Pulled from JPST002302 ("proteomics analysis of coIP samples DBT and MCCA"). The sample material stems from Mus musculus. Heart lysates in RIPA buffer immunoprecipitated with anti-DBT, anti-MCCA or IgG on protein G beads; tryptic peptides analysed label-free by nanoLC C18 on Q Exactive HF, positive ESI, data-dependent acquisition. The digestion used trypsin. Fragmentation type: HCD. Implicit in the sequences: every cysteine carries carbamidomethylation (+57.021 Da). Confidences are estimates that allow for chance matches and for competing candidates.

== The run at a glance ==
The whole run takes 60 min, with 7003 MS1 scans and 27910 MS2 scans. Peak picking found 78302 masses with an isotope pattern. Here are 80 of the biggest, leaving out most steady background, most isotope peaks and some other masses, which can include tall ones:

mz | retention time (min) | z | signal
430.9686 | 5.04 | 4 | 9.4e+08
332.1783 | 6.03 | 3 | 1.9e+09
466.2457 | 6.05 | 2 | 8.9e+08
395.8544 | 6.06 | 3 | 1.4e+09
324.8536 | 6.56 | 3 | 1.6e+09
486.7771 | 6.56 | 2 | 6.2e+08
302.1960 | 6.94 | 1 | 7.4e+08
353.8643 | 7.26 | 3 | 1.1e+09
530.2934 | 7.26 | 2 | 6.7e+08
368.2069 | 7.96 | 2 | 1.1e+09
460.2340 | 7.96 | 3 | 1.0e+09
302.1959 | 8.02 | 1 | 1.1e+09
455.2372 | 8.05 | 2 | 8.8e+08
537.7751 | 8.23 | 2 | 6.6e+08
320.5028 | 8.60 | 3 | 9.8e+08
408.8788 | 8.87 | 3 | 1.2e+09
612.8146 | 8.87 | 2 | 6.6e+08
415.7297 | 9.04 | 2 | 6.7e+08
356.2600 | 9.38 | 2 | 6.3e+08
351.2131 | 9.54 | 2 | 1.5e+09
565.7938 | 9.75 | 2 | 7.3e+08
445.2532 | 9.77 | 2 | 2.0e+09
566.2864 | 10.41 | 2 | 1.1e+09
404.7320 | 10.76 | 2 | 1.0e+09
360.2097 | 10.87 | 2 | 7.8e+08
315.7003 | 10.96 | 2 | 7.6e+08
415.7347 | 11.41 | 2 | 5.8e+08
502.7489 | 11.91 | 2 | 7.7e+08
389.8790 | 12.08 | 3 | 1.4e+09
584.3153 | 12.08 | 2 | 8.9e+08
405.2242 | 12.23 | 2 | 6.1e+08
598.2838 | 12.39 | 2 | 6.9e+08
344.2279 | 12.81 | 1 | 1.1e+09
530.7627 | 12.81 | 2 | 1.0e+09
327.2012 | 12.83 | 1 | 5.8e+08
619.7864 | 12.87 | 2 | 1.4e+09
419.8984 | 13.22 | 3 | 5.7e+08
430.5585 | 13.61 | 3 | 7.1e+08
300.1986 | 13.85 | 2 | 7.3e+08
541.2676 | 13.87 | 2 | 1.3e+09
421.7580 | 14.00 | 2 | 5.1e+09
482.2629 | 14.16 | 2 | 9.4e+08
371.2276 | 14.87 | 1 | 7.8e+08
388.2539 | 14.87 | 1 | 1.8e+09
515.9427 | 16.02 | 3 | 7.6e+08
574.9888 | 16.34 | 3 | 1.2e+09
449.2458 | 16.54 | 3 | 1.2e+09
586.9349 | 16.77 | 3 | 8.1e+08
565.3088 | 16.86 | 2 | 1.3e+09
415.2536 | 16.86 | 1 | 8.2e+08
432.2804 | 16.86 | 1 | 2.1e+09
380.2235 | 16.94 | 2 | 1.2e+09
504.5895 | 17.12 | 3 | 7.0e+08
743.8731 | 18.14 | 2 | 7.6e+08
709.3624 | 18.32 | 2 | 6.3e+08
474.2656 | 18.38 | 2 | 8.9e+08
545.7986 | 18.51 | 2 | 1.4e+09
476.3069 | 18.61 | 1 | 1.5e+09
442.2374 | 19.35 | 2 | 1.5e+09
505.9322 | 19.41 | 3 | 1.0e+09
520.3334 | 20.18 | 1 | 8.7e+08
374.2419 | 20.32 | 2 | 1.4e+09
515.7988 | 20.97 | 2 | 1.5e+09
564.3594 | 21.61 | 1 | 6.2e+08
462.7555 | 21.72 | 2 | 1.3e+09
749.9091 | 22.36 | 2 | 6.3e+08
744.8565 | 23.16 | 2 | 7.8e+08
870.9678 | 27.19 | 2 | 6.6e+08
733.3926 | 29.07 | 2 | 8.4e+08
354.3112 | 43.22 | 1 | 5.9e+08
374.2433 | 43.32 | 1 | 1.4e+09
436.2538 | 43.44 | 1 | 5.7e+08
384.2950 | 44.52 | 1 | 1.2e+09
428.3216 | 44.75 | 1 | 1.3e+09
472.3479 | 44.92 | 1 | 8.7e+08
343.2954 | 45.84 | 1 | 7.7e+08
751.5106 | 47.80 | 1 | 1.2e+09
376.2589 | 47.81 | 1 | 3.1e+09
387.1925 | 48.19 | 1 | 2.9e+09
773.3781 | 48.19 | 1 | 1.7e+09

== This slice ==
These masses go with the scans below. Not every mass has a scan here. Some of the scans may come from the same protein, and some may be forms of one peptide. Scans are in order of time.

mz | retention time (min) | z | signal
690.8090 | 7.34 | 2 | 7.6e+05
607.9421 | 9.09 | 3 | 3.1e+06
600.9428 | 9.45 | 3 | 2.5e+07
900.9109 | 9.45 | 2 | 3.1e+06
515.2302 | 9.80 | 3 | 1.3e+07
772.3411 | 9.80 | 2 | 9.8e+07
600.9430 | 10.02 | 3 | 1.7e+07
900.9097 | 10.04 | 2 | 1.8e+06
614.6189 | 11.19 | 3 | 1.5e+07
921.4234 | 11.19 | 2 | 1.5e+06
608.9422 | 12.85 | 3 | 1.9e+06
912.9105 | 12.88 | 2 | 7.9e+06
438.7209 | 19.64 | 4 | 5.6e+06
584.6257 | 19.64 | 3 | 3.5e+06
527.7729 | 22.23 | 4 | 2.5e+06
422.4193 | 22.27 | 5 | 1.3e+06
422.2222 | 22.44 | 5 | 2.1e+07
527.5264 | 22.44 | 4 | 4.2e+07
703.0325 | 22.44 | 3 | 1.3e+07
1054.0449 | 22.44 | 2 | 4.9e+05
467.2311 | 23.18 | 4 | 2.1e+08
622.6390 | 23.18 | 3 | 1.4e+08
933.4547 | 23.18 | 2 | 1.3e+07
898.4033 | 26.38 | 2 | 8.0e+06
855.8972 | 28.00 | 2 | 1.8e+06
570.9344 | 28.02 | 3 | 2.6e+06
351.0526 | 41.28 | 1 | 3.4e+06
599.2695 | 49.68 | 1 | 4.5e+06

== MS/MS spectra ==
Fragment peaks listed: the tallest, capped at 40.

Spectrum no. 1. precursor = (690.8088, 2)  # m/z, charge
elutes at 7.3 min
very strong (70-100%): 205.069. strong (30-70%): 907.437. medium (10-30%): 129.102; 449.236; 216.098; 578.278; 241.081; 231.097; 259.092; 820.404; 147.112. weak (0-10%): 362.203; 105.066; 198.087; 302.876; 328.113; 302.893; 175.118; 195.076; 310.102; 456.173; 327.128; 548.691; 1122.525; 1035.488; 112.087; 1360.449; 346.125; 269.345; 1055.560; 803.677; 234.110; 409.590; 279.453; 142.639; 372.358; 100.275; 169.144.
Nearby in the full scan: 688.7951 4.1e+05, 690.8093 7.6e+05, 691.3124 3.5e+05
Explained peaks: y1 = 147.112; y3 = 362.203; y4 = 449.236; y5 = 578.278; y7 = 820.404; y8 = 907.437; y9 = 1035.488; y10 = 1122.525; b2 = 259.092; b3 = 346.125; y1-H2O = 129.102; b2-H2O = 241.081; b3-H2O = 328.113; b4-H2O = 456.173; a2 = 231.097; internal SQ-H2O = 198.087; internal SQ = 216.098
Peptide matches: {"EESQSELESSQK": "99%"}
From: Myosin-6 (Myh6, Q02566) (or a close relative)

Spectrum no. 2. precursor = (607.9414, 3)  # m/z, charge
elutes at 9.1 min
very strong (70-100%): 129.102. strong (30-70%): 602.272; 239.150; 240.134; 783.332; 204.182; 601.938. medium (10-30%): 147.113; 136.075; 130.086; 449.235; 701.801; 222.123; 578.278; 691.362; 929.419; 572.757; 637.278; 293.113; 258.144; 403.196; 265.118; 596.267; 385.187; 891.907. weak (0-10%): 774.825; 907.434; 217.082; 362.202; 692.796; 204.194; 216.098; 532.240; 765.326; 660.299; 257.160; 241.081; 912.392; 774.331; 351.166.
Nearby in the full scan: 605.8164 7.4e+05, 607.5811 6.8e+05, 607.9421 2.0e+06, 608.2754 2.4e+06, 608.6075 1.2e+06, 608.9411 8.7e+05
Compared with scan 1, this peptide measures about 441.20 Da heavier. Recurring here: scan 1's y1, y3, y4 and y5.
Explained peaks: y1 = 147.113; y3 = 362.202; y4 = 449.235; y5 = 578.278; y6 = 691.362; y8 = 929.419; y10²⁺ = 572.757; y11²⁺ = 637.278; y12²⁺ = 701.801; y13²⁺ = 783.332; b2 = 257.160; b13²⁺ = 774.331; y1-H2O = 129.102; y1-NH3 = 130.086; y2-NH3 = 258.144; y8-NH3 = 912.392; y12-H2O²⁺ = 692.796; y13-NH3²⁺ = 774.825; b2-H2O = 239.150; b2-NH3 = 240.134; b3-NH3 = 403.196; b4-NH3 = 532.240; b5-H2O = 660.299; p-H2O³⁺ = 601.938; p-NH3³⁺ = 602.272; internal SQ = 216.098; internal ES = 217.082; internal E[Cation:Na]L = 265.118; internal YE = 293.113; immonium Y = 136.075
Peptide matches: {"QKYEESQSELESSQK with a sodium ion in place of a proton (+21.982 Da) (unlocalised)": "90%"}
From: Myosin-6 (Myh6, Q02566) (or a close relative)

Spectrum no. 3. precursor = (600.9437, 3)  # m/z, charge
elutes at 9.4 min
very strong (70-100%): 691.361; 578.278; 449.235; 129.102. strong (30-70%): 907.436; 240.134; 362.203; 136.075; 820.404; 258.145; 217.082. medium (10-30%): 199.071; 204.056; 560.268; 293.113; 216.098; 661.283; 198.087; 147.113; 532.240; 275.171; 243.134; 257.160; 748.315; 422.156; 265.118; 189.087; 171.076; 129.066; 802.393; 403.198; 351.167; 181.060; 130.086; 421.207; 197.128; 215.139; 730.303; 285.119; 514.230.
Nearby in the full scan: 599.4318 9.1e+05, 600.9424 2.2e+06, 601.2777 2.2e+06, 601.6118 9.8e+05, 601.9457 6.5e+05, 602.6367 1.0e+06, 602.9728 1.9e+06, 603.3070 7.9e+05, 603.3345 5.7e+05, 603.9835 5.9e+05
Against scan 2, the neutral mass is about 20.99 Da lighter. Recurring here: that scan's y1, y3, y4, y5 and y6.
Explained peaks: y1 = 147.113; y2 = 275.171; y3 = 362.203; y4 = 449.235; y5 = 578.278; y6 = 691.361; y7 = 820.404; y8 = 907.436; b2 = 258.145; b3 = 421.207; y1-H2O = 129.102; y1-NH3 = 130.086; y2-H2O = 257.160; y5-H2O = 560.268; y7-H2O = 802.393; b2-H2O = 240.134; b3-H2O = 403.198; b4-H2O = 532.240; b5-H2O = 661.283; b6-H2O = 748.315; internal ES-CO = 189.087; internal SQ-H2O = 198.087; internal ES-H2O = 199.071; internal EL-CO = 215.139; internal SQ = 216.098; internal ES = 217.082; internal EL = 243.134; internal YE-CO = 265.118; internal YE = 293.113; internal YEE = 422.156; immonium Y = 136.075
Peptide matches: {"Q[Deamidated]KYEESQSELESSQK": "95%"}
From: Myosin-6 (Myh6, Q02566) (or a close relative)

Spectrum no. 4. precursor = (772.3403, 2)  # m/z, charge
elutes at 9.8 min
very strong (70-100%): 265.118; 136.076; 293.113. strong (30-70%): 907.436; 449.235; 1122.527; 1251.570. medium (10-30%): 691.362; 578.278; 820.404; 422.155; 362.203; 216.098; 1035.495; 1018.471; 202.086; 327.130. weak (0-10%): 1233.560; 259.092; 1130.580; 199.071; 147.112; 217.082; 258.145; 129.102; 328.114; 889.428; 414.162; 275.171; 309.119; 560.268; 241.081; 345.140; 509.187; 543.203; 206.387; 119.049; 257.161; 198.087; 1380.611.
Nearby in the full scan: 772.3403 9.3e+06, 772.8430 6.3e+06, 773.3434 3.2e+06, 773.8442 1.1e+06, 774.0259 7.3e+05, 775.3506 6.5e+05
Relative to scan 1, this peptide measures about 163.06 Da heavier. Shared peaks include scan 1's y1, y3, y4, y5, y7, y8, y9 and y10. Moved by the same mass: scan 1's b2 to 422.155 (b3 here), b3 to 509.187 (b4 here).
Explained peaks: y1 = 147.112; y2 = 275.171; y3 = 362.203; y4 = 449.235; y5 = 578.278; y6 = 691.362; y7 = 820.404; y8 = 907.436; y9 = 1035.495; y10 = 1122.527; y11 = 1251.570; y12 = 1380.611; b2 = 293.113; b3 = 422.155; b4 = 509.187; y1-H2O = 129.102; y2-H2O = 257.161; y2-NH3 = 258.145; y5-H2O = 560.268; y8-H2O = 889.428; y9-NH3 = 1018.471; y11-H2O = 1233.560; a2 = 265.118; internal SQ-H2O = 198.087; internal ES-H2O = 199.071; internal SQ = 216.098; internal ES = 217.082; internal EE-H2O = 241.081; internal EE = 259.092; internal ESQ-H2O = 327.130; internal ESQ = 345.140; immonium Y = 136.076
Peptide matches: {"YEESQSELESSQK": "99%"}
From: Myosin-6 (Myh6, Q02566) (or a close relative)

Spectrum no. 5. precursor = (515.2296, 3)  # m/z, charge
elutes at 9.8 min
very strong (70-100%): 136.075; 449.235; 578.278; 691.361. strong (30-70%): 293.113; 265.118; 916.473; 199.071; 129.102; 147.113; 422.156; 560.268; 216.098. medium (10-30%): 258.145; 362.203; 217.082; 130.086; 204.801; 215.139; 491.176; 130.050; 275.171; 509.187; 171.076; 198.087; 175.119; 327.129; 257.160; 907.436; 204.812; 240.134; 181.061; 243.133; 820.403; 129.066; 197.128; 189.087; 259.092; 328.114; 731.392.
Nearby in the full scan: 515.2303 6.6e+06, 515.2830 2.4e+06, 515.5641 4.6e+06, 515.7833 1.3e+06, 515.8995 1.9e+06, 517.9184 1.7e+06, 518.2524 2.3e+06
Same neutral mass as scan 4, in a different charge state and at about the same time. Shared peaks include scan 4's y1, y2, y3, y4, y5, y6, y7 and y8.
Explained peaks: y1 = 147.113; y2 = 275.171; y3 = 362.203; y4 = 449.235; y5 = 578.278; y6 = 691.361; y7 = 820.403; y8 = 907.436; b2 = 293.113; b3 = 422.156; b4 = 509.187; y1-H2O = 129.102; y1-NH3 = 130.086; y2-H2O = 257.160; y2-NH3 = 258.145; y5-H2O = 560.268; b4-H2O = 491.176; a2 = 265.118; internal ES-CO = 189.087; internal SQ-H2O = 198.087; internal ES-H2O = 199.071; internal EL-CO = 215.139; internal SQ = 216.098; internal ES = 217.082; internal EL = 243.133; internal EE = 259.092; immonium Y = 136.075
Peptide matches: {"YEESQSELESSQK": "99%"}
From: Myosin-6 (Myh6, Q02566) (or a close relative)

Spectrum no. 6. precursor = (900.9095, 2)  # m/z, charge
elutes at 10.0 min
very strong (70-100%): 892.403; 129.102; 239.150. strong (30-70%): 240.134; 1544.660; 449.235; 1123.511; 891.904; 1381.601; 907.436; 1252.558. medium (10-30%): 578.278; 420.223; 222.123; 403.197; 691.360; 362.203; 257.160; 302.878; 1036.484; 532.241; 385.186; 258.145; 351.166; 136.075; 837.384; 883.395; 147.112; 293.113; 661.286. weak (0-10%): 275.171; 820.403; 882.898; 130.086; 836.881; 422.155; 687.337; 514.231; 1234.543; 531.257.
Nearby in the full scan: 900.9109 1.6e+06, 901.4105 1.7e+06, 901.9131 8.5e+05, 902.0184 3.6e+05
Same neutral mass as scan 3, at another charge. A modification may sit on another residue here, which would move the fragments between the two sites. Shared peaks include that scan's y1, y2, y3, y4, y5, y6, y7 and y8.
Explained peaks: y1 = 147.112; y2 = 275.171; y3 = 362.203; y4 = 449.235; y5 = 578.278; y6 = 691.360; y7 = 820.403; y8 = 907.436; y9 = 1036.484; y10 = 1123.511; y11 = 1252.558; y12 = 1381.601; y13 = 1544.660; y14²⁺ = 836.881; b2 = 257.160; b3 = 420.223; y1-H2O = 129.102; y1-NH3 = 130.086; y2-NH3 = 258.145; y11-H2O = 1234.543; b2-H2O = 239.150; b2-NH3 = 240.134; b3-NH3 = 403.197; b4-H2O = 531.257; b4-NH3 = 532.241; b5-NH3 = 661.286; p-H2O²⁺ = 891.904; p-NH3²⁺ = 892.403; internal YE = 293.113; internal YEE = 422.155; immonium Y = 136.075; y14²⁺ M+1 = 837.384
Peptide matches: {"QKYEESQ[Deamidated]SELESSQK": "99%"}
From: Myosin-6 (Myh6, Q02566) (or a close relative)

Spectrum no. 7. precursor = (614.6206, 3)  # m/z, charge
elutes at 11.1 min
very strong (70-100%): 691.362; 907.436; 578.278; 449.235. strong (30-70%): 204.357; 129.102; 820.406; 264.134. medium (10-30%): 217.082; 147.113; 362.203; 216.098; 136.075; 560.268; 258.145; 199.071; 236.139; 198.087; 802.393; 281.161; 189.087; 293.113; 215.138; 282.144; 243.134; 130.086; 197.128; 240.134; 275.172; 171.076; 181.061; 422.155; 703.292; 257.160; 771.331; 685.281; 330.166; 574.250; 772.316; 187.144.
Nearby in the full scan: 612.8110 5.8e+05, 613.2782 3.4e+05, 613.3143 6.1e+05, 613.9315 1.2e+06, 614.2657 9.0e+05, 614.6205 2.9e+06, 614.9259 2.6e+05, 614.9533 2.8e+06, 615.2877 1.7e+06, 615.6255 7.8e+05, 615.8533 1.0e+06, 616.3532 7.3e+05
Against scan 2, the neutral mass is about 20.04 Da heavier. Recurring here: that scan's y1, y3, y4, y5 and y6.
Explained peaks: y1 = 147.113; y2 = 275.172; y3 = 362.203; y4 = 449.235; y5 = 578.278; y6 = 691.362; y7 = 820.406; y8 = 907.436; y1-H2O = 129.102; y1-NH3 = 130.086; y2-H2O = 257.160; y2-NH3 = 258.145; y5-H2O = 560.268; y7-H2O = 802.393; b2-H2O = 281.161; b2-NH3 = 282.144; b4-NH3 = 574.250; b5-NH3 = 703.292; internal ES-CO = 189.087; internal SQ-H2O = 198.087; internal ES-H2O = 199.071; internal EL-CO = 215.138; internal SQ = 216.098; internal ES = 217.082; internal EL = 243.134; internal YE = 293.113; internal SEL = 330.166; internal YEE = 422.155; immonium Y = 136.075
Peptide matches: {"QK[Acetyl]YEESQSELESSQK": "85%", "[Acetyl]-QKYEESQSELESSQK": "15%"}
Same sequence; the site is what is uncertain.
From: Myosin-6 (Myh6, Q02566) (or a close relative)

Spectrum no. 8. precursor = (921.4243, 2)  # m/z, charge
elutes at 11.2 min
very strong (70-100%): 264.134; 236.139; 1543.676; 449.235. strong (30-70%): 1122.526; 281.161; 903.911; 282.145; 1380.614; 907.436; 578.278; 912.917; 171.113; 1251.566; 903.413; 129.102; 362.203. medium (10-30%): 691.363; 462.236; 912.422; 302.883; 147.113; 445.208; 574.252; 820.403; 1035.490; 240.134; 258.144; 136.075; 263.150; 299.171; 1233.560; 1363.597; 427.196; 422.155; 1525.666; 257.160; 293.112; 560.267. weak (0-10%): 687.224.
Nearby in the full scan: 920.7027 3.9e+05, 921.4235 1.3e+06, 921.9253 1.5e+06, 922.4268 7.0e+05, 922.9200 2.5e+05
The same neutral mass as scan 7, at another charge and at about the same time. Recurring here: that scan's y1, y3, y4, y5, y6, y7 and y8.
Explained peaks: y1 = 147.113; y3 = 362.203; y4 = 449.235; y5 = 578.278; y6 = 691.363; y7 = 820.403; y8 = 907.436; y9 = 1035.490; y10 = 1122.526; y11 = 1251.566; y12 = 1380.614; y13 = 1543.676; b2 = 299.171; b3 = 462.236; y1-H2O = 129.102; y2-H2O = 257.160; y2-NH3 = 258.144; y5-H2O = 560.267; y11-H2O = 1233.560; y12-NH3 = 1363.597; y13-H2O = 1525.666; b2-H2O = 281.161; b2-NH3 = 282.145; b3-NH3 = 445.208; b4-NH3 = 574.252; p-H2O²⁺ = 912.422; p-NH3²⁺ = 912.917; internal YE = 293.112; internal YEE = 422.155; immonium Y = 136.075
Peptide matches: {"QK[Acetyl]YEESQSELESSQK": "99%"}
From: Myosin-6 (Myh6, Q02566) (or a close relative)

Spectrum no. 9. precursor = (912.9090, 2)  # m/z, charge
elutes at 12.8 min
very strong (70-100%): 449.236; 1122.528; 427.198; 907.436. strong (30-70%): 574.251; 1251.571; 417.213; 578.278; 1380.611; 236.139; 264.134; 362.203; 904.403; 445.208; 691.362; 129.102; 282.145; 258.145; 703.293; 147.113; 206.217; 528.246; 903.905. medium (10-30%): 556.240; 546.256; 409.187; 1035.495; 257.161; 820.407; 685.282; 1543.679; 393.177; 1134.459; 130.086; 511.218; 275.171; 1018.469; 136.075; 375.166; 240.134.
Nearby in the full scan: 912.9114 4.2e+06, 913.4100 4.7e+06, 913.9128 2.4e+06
Compared with scan 8, the neutral mass is about 17.03 Da lighter. The peaks in common include that scan's y6, y7, y8, y9, y10, y11, y12 and y13. Shifted by that mass: scan 8's b2 to 282.145, b3 to 445.208.
Explained peaks: y1 = 147.113; y2 = 275.171; y3 = 362.203; y4 = 449.236; y5 = 578.278; y6 = 691.362; y7 = 820.407; y8 = 907.436; y9 = 1035.495; y10 = 1122.528; y11 = 1251.571; y12 = 1380.611; y13 = 1543.679; b2 = 282.145; b3 = 445.208; b4 = 574.251; b5 = 703.293; b9 = 1134.459; y1-H2O = 129.102; y1-NH3 = 130.086; y2-H2O = 257.161; y2-NH3 = 258.145; y9-NH3 = 1018.469; b2-H2O = 264.134; b3-H2O = 427.198; b4-H2O = 556.240; b5-H2O = 685.282; a3 = 417.213; a4 = 546.256; p-H2O²⁺ = 903.905; p-NH3²⁺ = 904.403; immonium Y = 136.075
Peptide matches: {"[Gln->pyro-Glu]-QK[Acetyl]YEESQSELESSQK": "99%"}
From: Myosin-6 (Myh6, Q02566) (or a close relative)

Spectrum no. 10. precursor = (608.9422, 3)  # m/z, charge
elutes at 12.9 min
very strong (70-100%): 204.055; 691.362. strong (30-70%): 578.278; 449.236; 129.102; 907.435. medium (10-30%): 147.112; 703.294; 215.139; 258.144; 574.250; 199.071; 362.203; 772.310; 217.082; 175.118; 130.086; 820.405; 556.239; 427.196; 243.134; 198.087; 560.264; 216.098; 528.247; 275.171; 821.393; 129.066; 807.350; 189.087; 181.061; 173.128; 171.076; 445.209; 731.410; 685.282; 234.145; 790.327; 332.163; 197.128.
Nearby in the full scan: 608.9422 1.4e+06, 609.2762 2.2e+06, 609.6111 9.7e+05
The same neutral mass as scan 9, at another charge and at about the same time. The peaks in common include that scan's y1, y2, y3, y4, y5, y6, y7 and y8.
Explained peaks: y1 = 147.112; y2 = 275.171; y3 = 362.203; y4 = 449.236; y5 = 578.278; y6 = 691.362; y7 = 820.405; y8 = 907.435; b3 = 445.209; b4 = 574.250; b5 = 703.294; b6 = 790.327; y1-H2O = 129.102; y1-NH3 = 130.086; y2-NH3 = 258.144; y5-H2O = 560.264; b3-H2O = 427.196; b4-H2O = 556.239; b5-H2O = 685.282; b6-H2O = 772.310; internal ES-CO = 189.087; internal SQ-H2O = 198.087; internal ES-H2O = 199.071; internal EL-CO = 215.139; internal SQ = 216.098; internal ES = 217.082; internal EL = 243.134
Peptide matches: {"[Gln->pyro-Glu]-QK[Acetyl]YEESQSELESSQK": "99%"}
From: Myosin-6 (Myh6, Q02566) (or a close relative)

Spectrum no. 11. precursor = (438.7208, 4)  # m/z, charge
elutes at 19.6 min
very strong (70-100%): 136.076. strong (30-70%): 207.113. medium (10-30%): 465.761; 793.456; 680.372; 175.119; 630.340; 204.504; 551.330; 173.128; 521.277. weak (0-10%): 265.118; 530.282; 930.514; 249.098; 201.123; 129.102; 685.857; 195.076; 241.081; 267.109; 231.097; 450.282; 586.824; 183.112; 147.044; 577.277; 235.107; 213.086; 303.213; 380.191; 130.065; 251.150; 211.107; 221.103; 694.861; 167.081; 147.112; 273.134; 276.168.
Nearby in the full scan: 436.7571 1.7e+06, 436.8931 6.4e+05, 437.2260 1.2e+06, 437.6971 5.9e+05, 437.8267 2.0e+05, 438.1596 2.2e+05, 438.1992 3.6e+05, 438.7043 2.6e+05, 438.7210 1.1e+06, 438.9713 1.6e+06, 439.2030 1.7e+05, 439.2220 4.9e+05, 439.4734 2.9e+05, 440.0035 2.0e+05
Explained peaks: y1 = 175.119; y2 = 303.213; y3 = 450.282; y4 = 551.330; y4²⁺ = 276.168; y5 = 680.372; y6 = 793.456; y7 = 930.514; y7²⁺ = 465.761; y8²⁺ = 530.282; y9²⁺ = 586.824; y10²⁺ = 630.340; y11²⁺ = 694.861; b2 = 235.107; y8-H2O²⁺ = 521.277; y11-H2O²⁺ = 685.857; a2 = 207.113; internal SL-CO = 173.128; internal SL-H2O = 183.112; internal SL = 201.123; internal ET-H2O = 213.086; internal ET = 231.097; internal EH-H2O = 249.098; internal HL = 251.150; internal EH = 267.109; internal LEH = 380.191; immonium Y = 136.076
Peptide matches: {"AYEESLEHLETFKR": "99%"}
From: Myosin-6 (Myh6, Q02566) (or a close relative)

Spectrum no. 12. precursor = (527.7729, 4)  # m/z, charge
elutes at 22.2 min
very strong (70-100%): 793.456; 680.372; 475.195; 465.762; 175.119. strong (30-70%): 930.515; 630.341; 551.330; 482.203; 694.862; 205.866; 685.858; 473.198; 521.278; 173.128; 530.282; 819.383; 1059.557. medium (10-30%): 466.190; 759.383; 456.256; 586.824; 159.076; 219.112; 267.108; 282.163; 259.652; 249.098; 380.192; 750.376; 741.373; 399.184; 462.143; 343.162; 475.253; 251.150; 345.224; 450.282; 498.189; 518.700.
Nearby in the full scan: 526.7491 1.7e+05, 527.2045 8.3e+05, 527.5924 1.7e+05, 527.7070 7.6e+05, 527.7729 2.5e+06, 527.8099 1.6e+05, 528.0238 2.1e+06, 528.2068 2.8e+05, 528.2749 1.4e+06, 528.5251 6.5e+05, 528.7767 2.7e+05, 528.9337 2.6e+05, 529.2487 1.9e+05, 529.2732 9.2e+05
Compared with scan 11, the neutral mass is about 356.21 Da heavier. The peaks in common include scan 11's y5, y6, y7, y7²⁺, y8²⁺, y9²⁺, y10²⁺ and y11²⁺.
Explained peaks: y1 = 175.119; y3 = 450.282; y4 = 551.330; y5 = 680.372; y6 = 793.456; y7 = 930.515; y7²⁺ = 465.762; y8 = 1059.557; y8²⁺ = 530.282; y9²⁺ = 586.824; y10²⁺ = 630.341; y11²⁺ = 694.862; y12²⁺ = 759.383; y8-H2O²⁺ = 521.278; y11-H2O²⁺ = 685.858; y12-H2O²⁺ = 750.376; internal EH-H2O = 249.098; internal HL = 251.150; internal EH = 267.108; internal LEH = 380.192
Peptide matches: {"LKN[Deamidated]AYEESLEHLETFKR": "85%"}
From: Myosin-6 (Myh6, Q02566) (or a close relative)

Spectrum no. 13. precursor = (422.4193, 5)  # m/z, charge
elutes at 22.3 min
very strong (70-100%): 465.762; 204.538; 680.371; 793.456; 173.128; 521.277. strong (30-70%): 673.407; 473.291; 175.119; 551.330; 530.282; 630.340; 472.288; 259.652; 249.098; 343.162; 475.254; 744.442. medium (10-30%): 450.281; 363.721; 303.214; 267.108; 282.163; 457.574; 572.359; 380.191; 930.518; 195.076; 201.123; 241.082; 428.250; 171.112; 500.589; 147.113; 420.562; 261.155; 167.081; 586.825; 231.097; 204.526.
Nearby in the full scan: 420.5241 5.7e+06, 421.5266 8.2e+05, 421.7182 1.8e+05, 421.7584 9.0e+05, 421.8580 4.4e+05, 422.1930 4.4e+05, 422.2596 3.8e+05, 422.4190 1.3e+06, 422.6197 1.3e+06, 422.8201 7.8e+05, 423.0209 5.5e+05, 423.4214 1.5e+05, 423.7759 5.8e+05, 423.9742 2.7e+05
Same neutral mass as scan 12, at another charge and at about the same time. Shared peaks include that scan's y4, y5, y6, y7, y7²⁺, y8²⁺, y9²⁺ and y10²⁺.
Explained peaks: y1 = 175.119; y2 = 303.214; y3 = 450.281; y4 = 551.330; y5 = 680.371; y6 = 793.456; y7 = 930.518; y7²⁺ = 465.762; y8²⁺ = 530.282; y9²⁺ = 586.825; y10²⁺ = 630.340; y10³⁺ = 420.562; b4 = 428.250; y8-H2O²⁺ = 521.277; internal SL-CO = 173.128; internal SL = 201.123; internal ET = 231.097; internal EH-H2O = 249.098; internal EH = 267.108; internal LEH = 380.191
Peptide matches: {"LKN[Deamidated]AYEESLEHLETFKR": "90%"}
From: Myosin-6 (Myh6, Q02566) (or a close relative)

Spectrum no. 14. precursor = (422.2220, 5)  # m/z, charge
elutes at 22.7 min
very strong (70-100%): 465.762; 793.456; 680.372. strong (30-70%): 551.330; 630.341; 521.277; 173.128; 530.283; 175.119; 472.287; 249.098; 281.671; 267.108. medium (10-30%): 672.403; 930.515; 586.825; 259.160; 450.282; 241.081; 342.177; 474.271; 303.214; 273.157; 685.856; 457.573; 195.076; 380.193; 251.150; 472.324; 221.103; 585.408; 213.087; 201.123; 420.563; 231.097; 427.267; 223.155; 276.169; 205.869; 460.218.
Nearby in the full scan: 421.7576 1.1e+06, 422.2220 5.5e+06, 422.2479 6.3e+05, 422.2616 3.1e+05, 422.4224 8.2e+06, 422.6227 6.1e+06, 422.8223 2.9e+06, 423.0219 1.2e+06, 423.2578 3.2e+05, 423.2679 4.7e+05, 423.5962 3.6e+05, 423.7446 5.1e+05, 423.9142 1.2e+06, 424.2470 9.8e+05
Compared with scan 13, the neutral mass is about 0.99 Da lighter. Recurring here: that scan's y5, y6, y7, y7²⁺, y8²⁺, y9²⁺, y10²⁺ and y10³⁺. Moved by the same mass: scan 13's b4 to 427.267.
Explained peaks: y1 = 175.119; y2 = 303.214; y3 = 450.282; y4 = 551.330; y4²⁺ = 276.169; y5 = 680.372; y6 = 793.456; y7 = 930.515; y7²⁺ = 465.762; y8²⁺ = 530.283; y9²⁺ = 586.825; y10²⁺ = 630.341; y10³⁺ = 420.563; b4 = 427.267; y8-H2O²⁺ = 521.277; y11-H2O²⁺ = 685.856; internal SL-CO = 173.128; internal SL = 201.123; internal ET-H2O = 213.087; internal HL-CO = 223.155; internal ET = 231.097; internal EH-H2O = 249.098; internal HL = 251.150; internal EH = 267.108; internal LEH = 380.193
Peptide matches: {"LKNAYEESLEHLETFKR": "99%"}
From: Myosin-6 (Myh6, Q02566) (or a close relative)

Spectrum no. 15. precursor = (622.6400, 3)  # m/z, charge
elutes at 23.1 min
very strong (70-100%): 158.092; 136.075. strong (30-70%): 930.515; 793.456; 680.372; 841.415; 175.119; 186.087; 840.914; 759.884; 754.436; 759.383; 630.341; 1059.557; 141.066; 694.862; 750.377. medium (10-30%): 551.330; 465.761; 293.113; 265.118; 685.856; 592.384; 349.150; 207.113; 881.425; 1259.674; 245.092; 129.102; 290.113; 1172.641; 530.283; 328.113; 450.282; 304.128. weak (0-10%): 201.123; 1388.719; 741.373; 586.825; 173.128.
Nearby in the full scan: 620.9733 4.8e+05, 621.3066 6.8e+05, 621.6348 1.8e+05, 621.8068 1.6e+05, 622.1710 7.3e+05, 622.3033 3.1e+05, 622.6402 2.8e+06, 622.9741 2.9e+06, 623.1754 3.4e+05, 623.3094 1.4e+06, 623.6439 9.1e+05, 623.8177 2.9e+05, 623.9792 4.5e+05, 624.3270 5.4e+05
Compared with scan 11, this peptide measures about 114.04 Da heavier. The peaks in common include scan 11's y5, y6, y7, y7²⁺, y8²⁺, y9²⁺, y10²⁺ and y11²⁺. Moved by the same mass: that scan's b2 to 349.150 (b3 here).
Explained peaks: y1 = 175.119; y3 = 450.282; y4 = 551.330; y5 = 680.372; y6 = 793.456; y7 = 930.515; y7²⁺ = 465.761; y8 = 1059.557; y8²⁺ = 530.283; y9 = 1172.641; y9²⁺ = 586.825; y10 = 1259.674; y10²⁺ = 630.341; y11 = 1388.719; y11²⁺ = 694.862; y12²⁺ = 759.383; y13²⁺ = 840.914; b2 = 186.087; b3 = 349.150; y11-H2O²⁺ = 685.856; y12-H2O²⁺ = 750.377; a2 = 158.092; internal SL-CO = 173.128; internal SL = 201.123; internal YE-CO = 265.118; internal YE = 293.113; immonium Y = 136.075; y12²⁺ M+1 = 759.884; y13²⁺ M+1 = 841.415
Peptide matches: {"NAYEESLEHLETFKR": "99%"}
From: Myosin-6 (Myh6, Q02566) (or a close relative)

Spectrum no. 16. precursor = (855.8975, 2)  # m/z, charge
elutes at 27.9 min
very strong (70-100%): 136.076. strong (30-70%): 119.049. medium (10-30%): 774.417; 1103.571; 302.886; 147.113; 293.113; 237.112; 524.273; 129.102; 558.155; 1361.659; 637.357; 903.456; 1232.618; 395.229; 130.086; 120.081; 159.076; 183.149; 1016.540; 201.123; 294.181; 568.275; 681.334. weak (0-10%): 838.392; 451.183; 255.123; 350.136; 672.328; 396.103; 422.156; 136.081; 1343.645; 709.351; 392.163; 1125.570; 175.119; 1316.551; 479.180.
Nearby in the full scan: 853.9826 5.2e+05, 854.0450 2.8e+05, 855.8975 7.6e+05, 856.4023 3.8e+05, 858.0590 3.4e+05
Explained peaks: y1 = 147.113; y2 = 294.181; y3 = 395.229; y4 = 524.273; y5 = 637.357; y6 = 774.417; y7 = 903.456; y8 = 1016.540; y9 = 1103.571; y10 = 1232.618; y11 = 1361.659; y11²⁺ = 681.334; b3 = 350.136; b4 = 479.180; y1-H2O = 129.102; y1-NH3 = 130.086; y11-H2O = 1343.645; y11-H2O²⁺ = 672.328; a2 = 159.076; a4 = 451.183; internal SL = 201.123; internal YE = 293.113; internal YEE = 422.156; immonium F = 120.081; immonium Y = 136.076
Peptide matches: {"N[Deamidated]AYEESLEHLETFK": "98%"}
From: Myosin-6 (Myh6, Q02566) (or a close relative)

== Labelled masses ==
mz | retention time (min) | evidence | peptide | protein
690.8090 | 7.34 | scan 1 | EESQSELESSQK | Myh6 (or a close relative)
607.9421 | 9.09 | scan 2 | QKYEESQSELESSQK and a sodium ion in place of a proton (+21.982 Da), position not fixed by the fragments | Myh6 (or a close relative)
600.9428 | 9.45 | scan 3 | Q[Deamidated]KYEESQSELESSQK | Myh6 (or a close relative)
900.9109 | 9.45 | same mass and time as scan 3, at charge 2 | Q[Deamidated]KYEESQSELESSQK | Myh6 (or a close relative)
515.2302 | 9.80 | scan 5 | YEESQSELESSQK | Myh6 (or a close relative)
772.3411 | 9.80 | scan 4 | YEESQSELESSQK | Myh6 (or a close relative)
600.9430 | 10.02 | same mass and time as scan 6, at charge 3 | QKYEESQ[Deamidated]SELESSQK | Myh6 (or a close relative)
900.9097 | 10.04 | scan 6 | QKYEESQ[Deamidated]SELESSQK | Myh6 (or a close relative)
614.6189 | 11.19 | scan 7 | QK[Acetyl]YEESQSELESSQK (site uncertain) | Myh6 (or a close relative)
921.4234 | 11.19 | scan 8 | QK[Acetyl]YEESQSELESSQK | Myh6 (or a close relative)
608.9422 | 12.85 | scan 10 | [Gln->pyro-Glu]-QK[Acetyl]YEESQSELESSQK | Myh6 (or a close relative)
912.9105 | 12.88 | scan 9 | [Gln->pyro-Glu]-QK[Acetyl]YEESQSELESSQK | Myh6 (or a close relative)
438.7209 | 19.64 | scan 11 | AYEESLEHLETFKR | Myh6 (or a close relative)
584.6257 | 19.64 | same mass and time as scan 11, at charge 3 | AYEESLEHLETFKR | Myh6 (or a close relative)
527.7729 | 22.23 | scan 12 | LKN[Deamidated]AYEESLEHLETFKR | Myh6 (or a close relative)
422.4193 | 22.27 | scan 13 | LKN[Deamidated]AYEESLEHLETFKR | Myh6 (or a close relative)
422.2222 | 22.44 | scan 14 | LKNAYEESLEHLETFKR | Myh6 (or a close relative)
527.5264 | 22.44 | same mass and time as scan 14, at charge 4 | LKNAYEESLEHLETFKR | Myh6 (or a close relative)
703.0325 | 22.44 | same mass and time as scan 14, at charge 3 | LKNAYEESLEHLETFKR | Myh6 (or a close relative)
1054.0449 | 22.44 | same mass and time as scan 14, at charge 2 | LKNAYEESLEHLETFKR | Myh6 (or a close relative)
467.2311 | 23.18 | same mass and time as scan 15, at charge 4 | NAYEESLEHLETFKR | Myh6 (or a close relative)
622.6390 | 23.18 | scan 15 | NAYEESLEHLETFKR | Myh6 (or a close relative)
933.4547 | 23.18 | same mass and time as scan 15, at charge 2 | NAYEESLEHLETFKR | Myh6 (or a close relative)
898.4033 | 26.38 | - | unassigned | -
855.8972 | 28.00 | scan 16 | N[Deamidated]AYEESLEHLETFK | Myh6 (or a close relative)
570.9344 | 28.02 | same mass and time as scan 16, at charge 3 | N[Deamidated]AYEESLEHLETFK | Myh6 (or a close relative)
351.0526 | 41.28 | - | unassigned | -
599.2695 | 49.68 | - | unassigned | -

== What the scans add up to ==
- Scans 1, 2, 3, 4, 5, 6, 7, 8, 9, 10, 11, 12, 13, 14, 15 and 16: 7 peptides of Myosin-6 (Myh6, Q02566). These scans cover residues 1460-1474 and 1486-1502 of its 1938 residues. Each could also come from a close relative.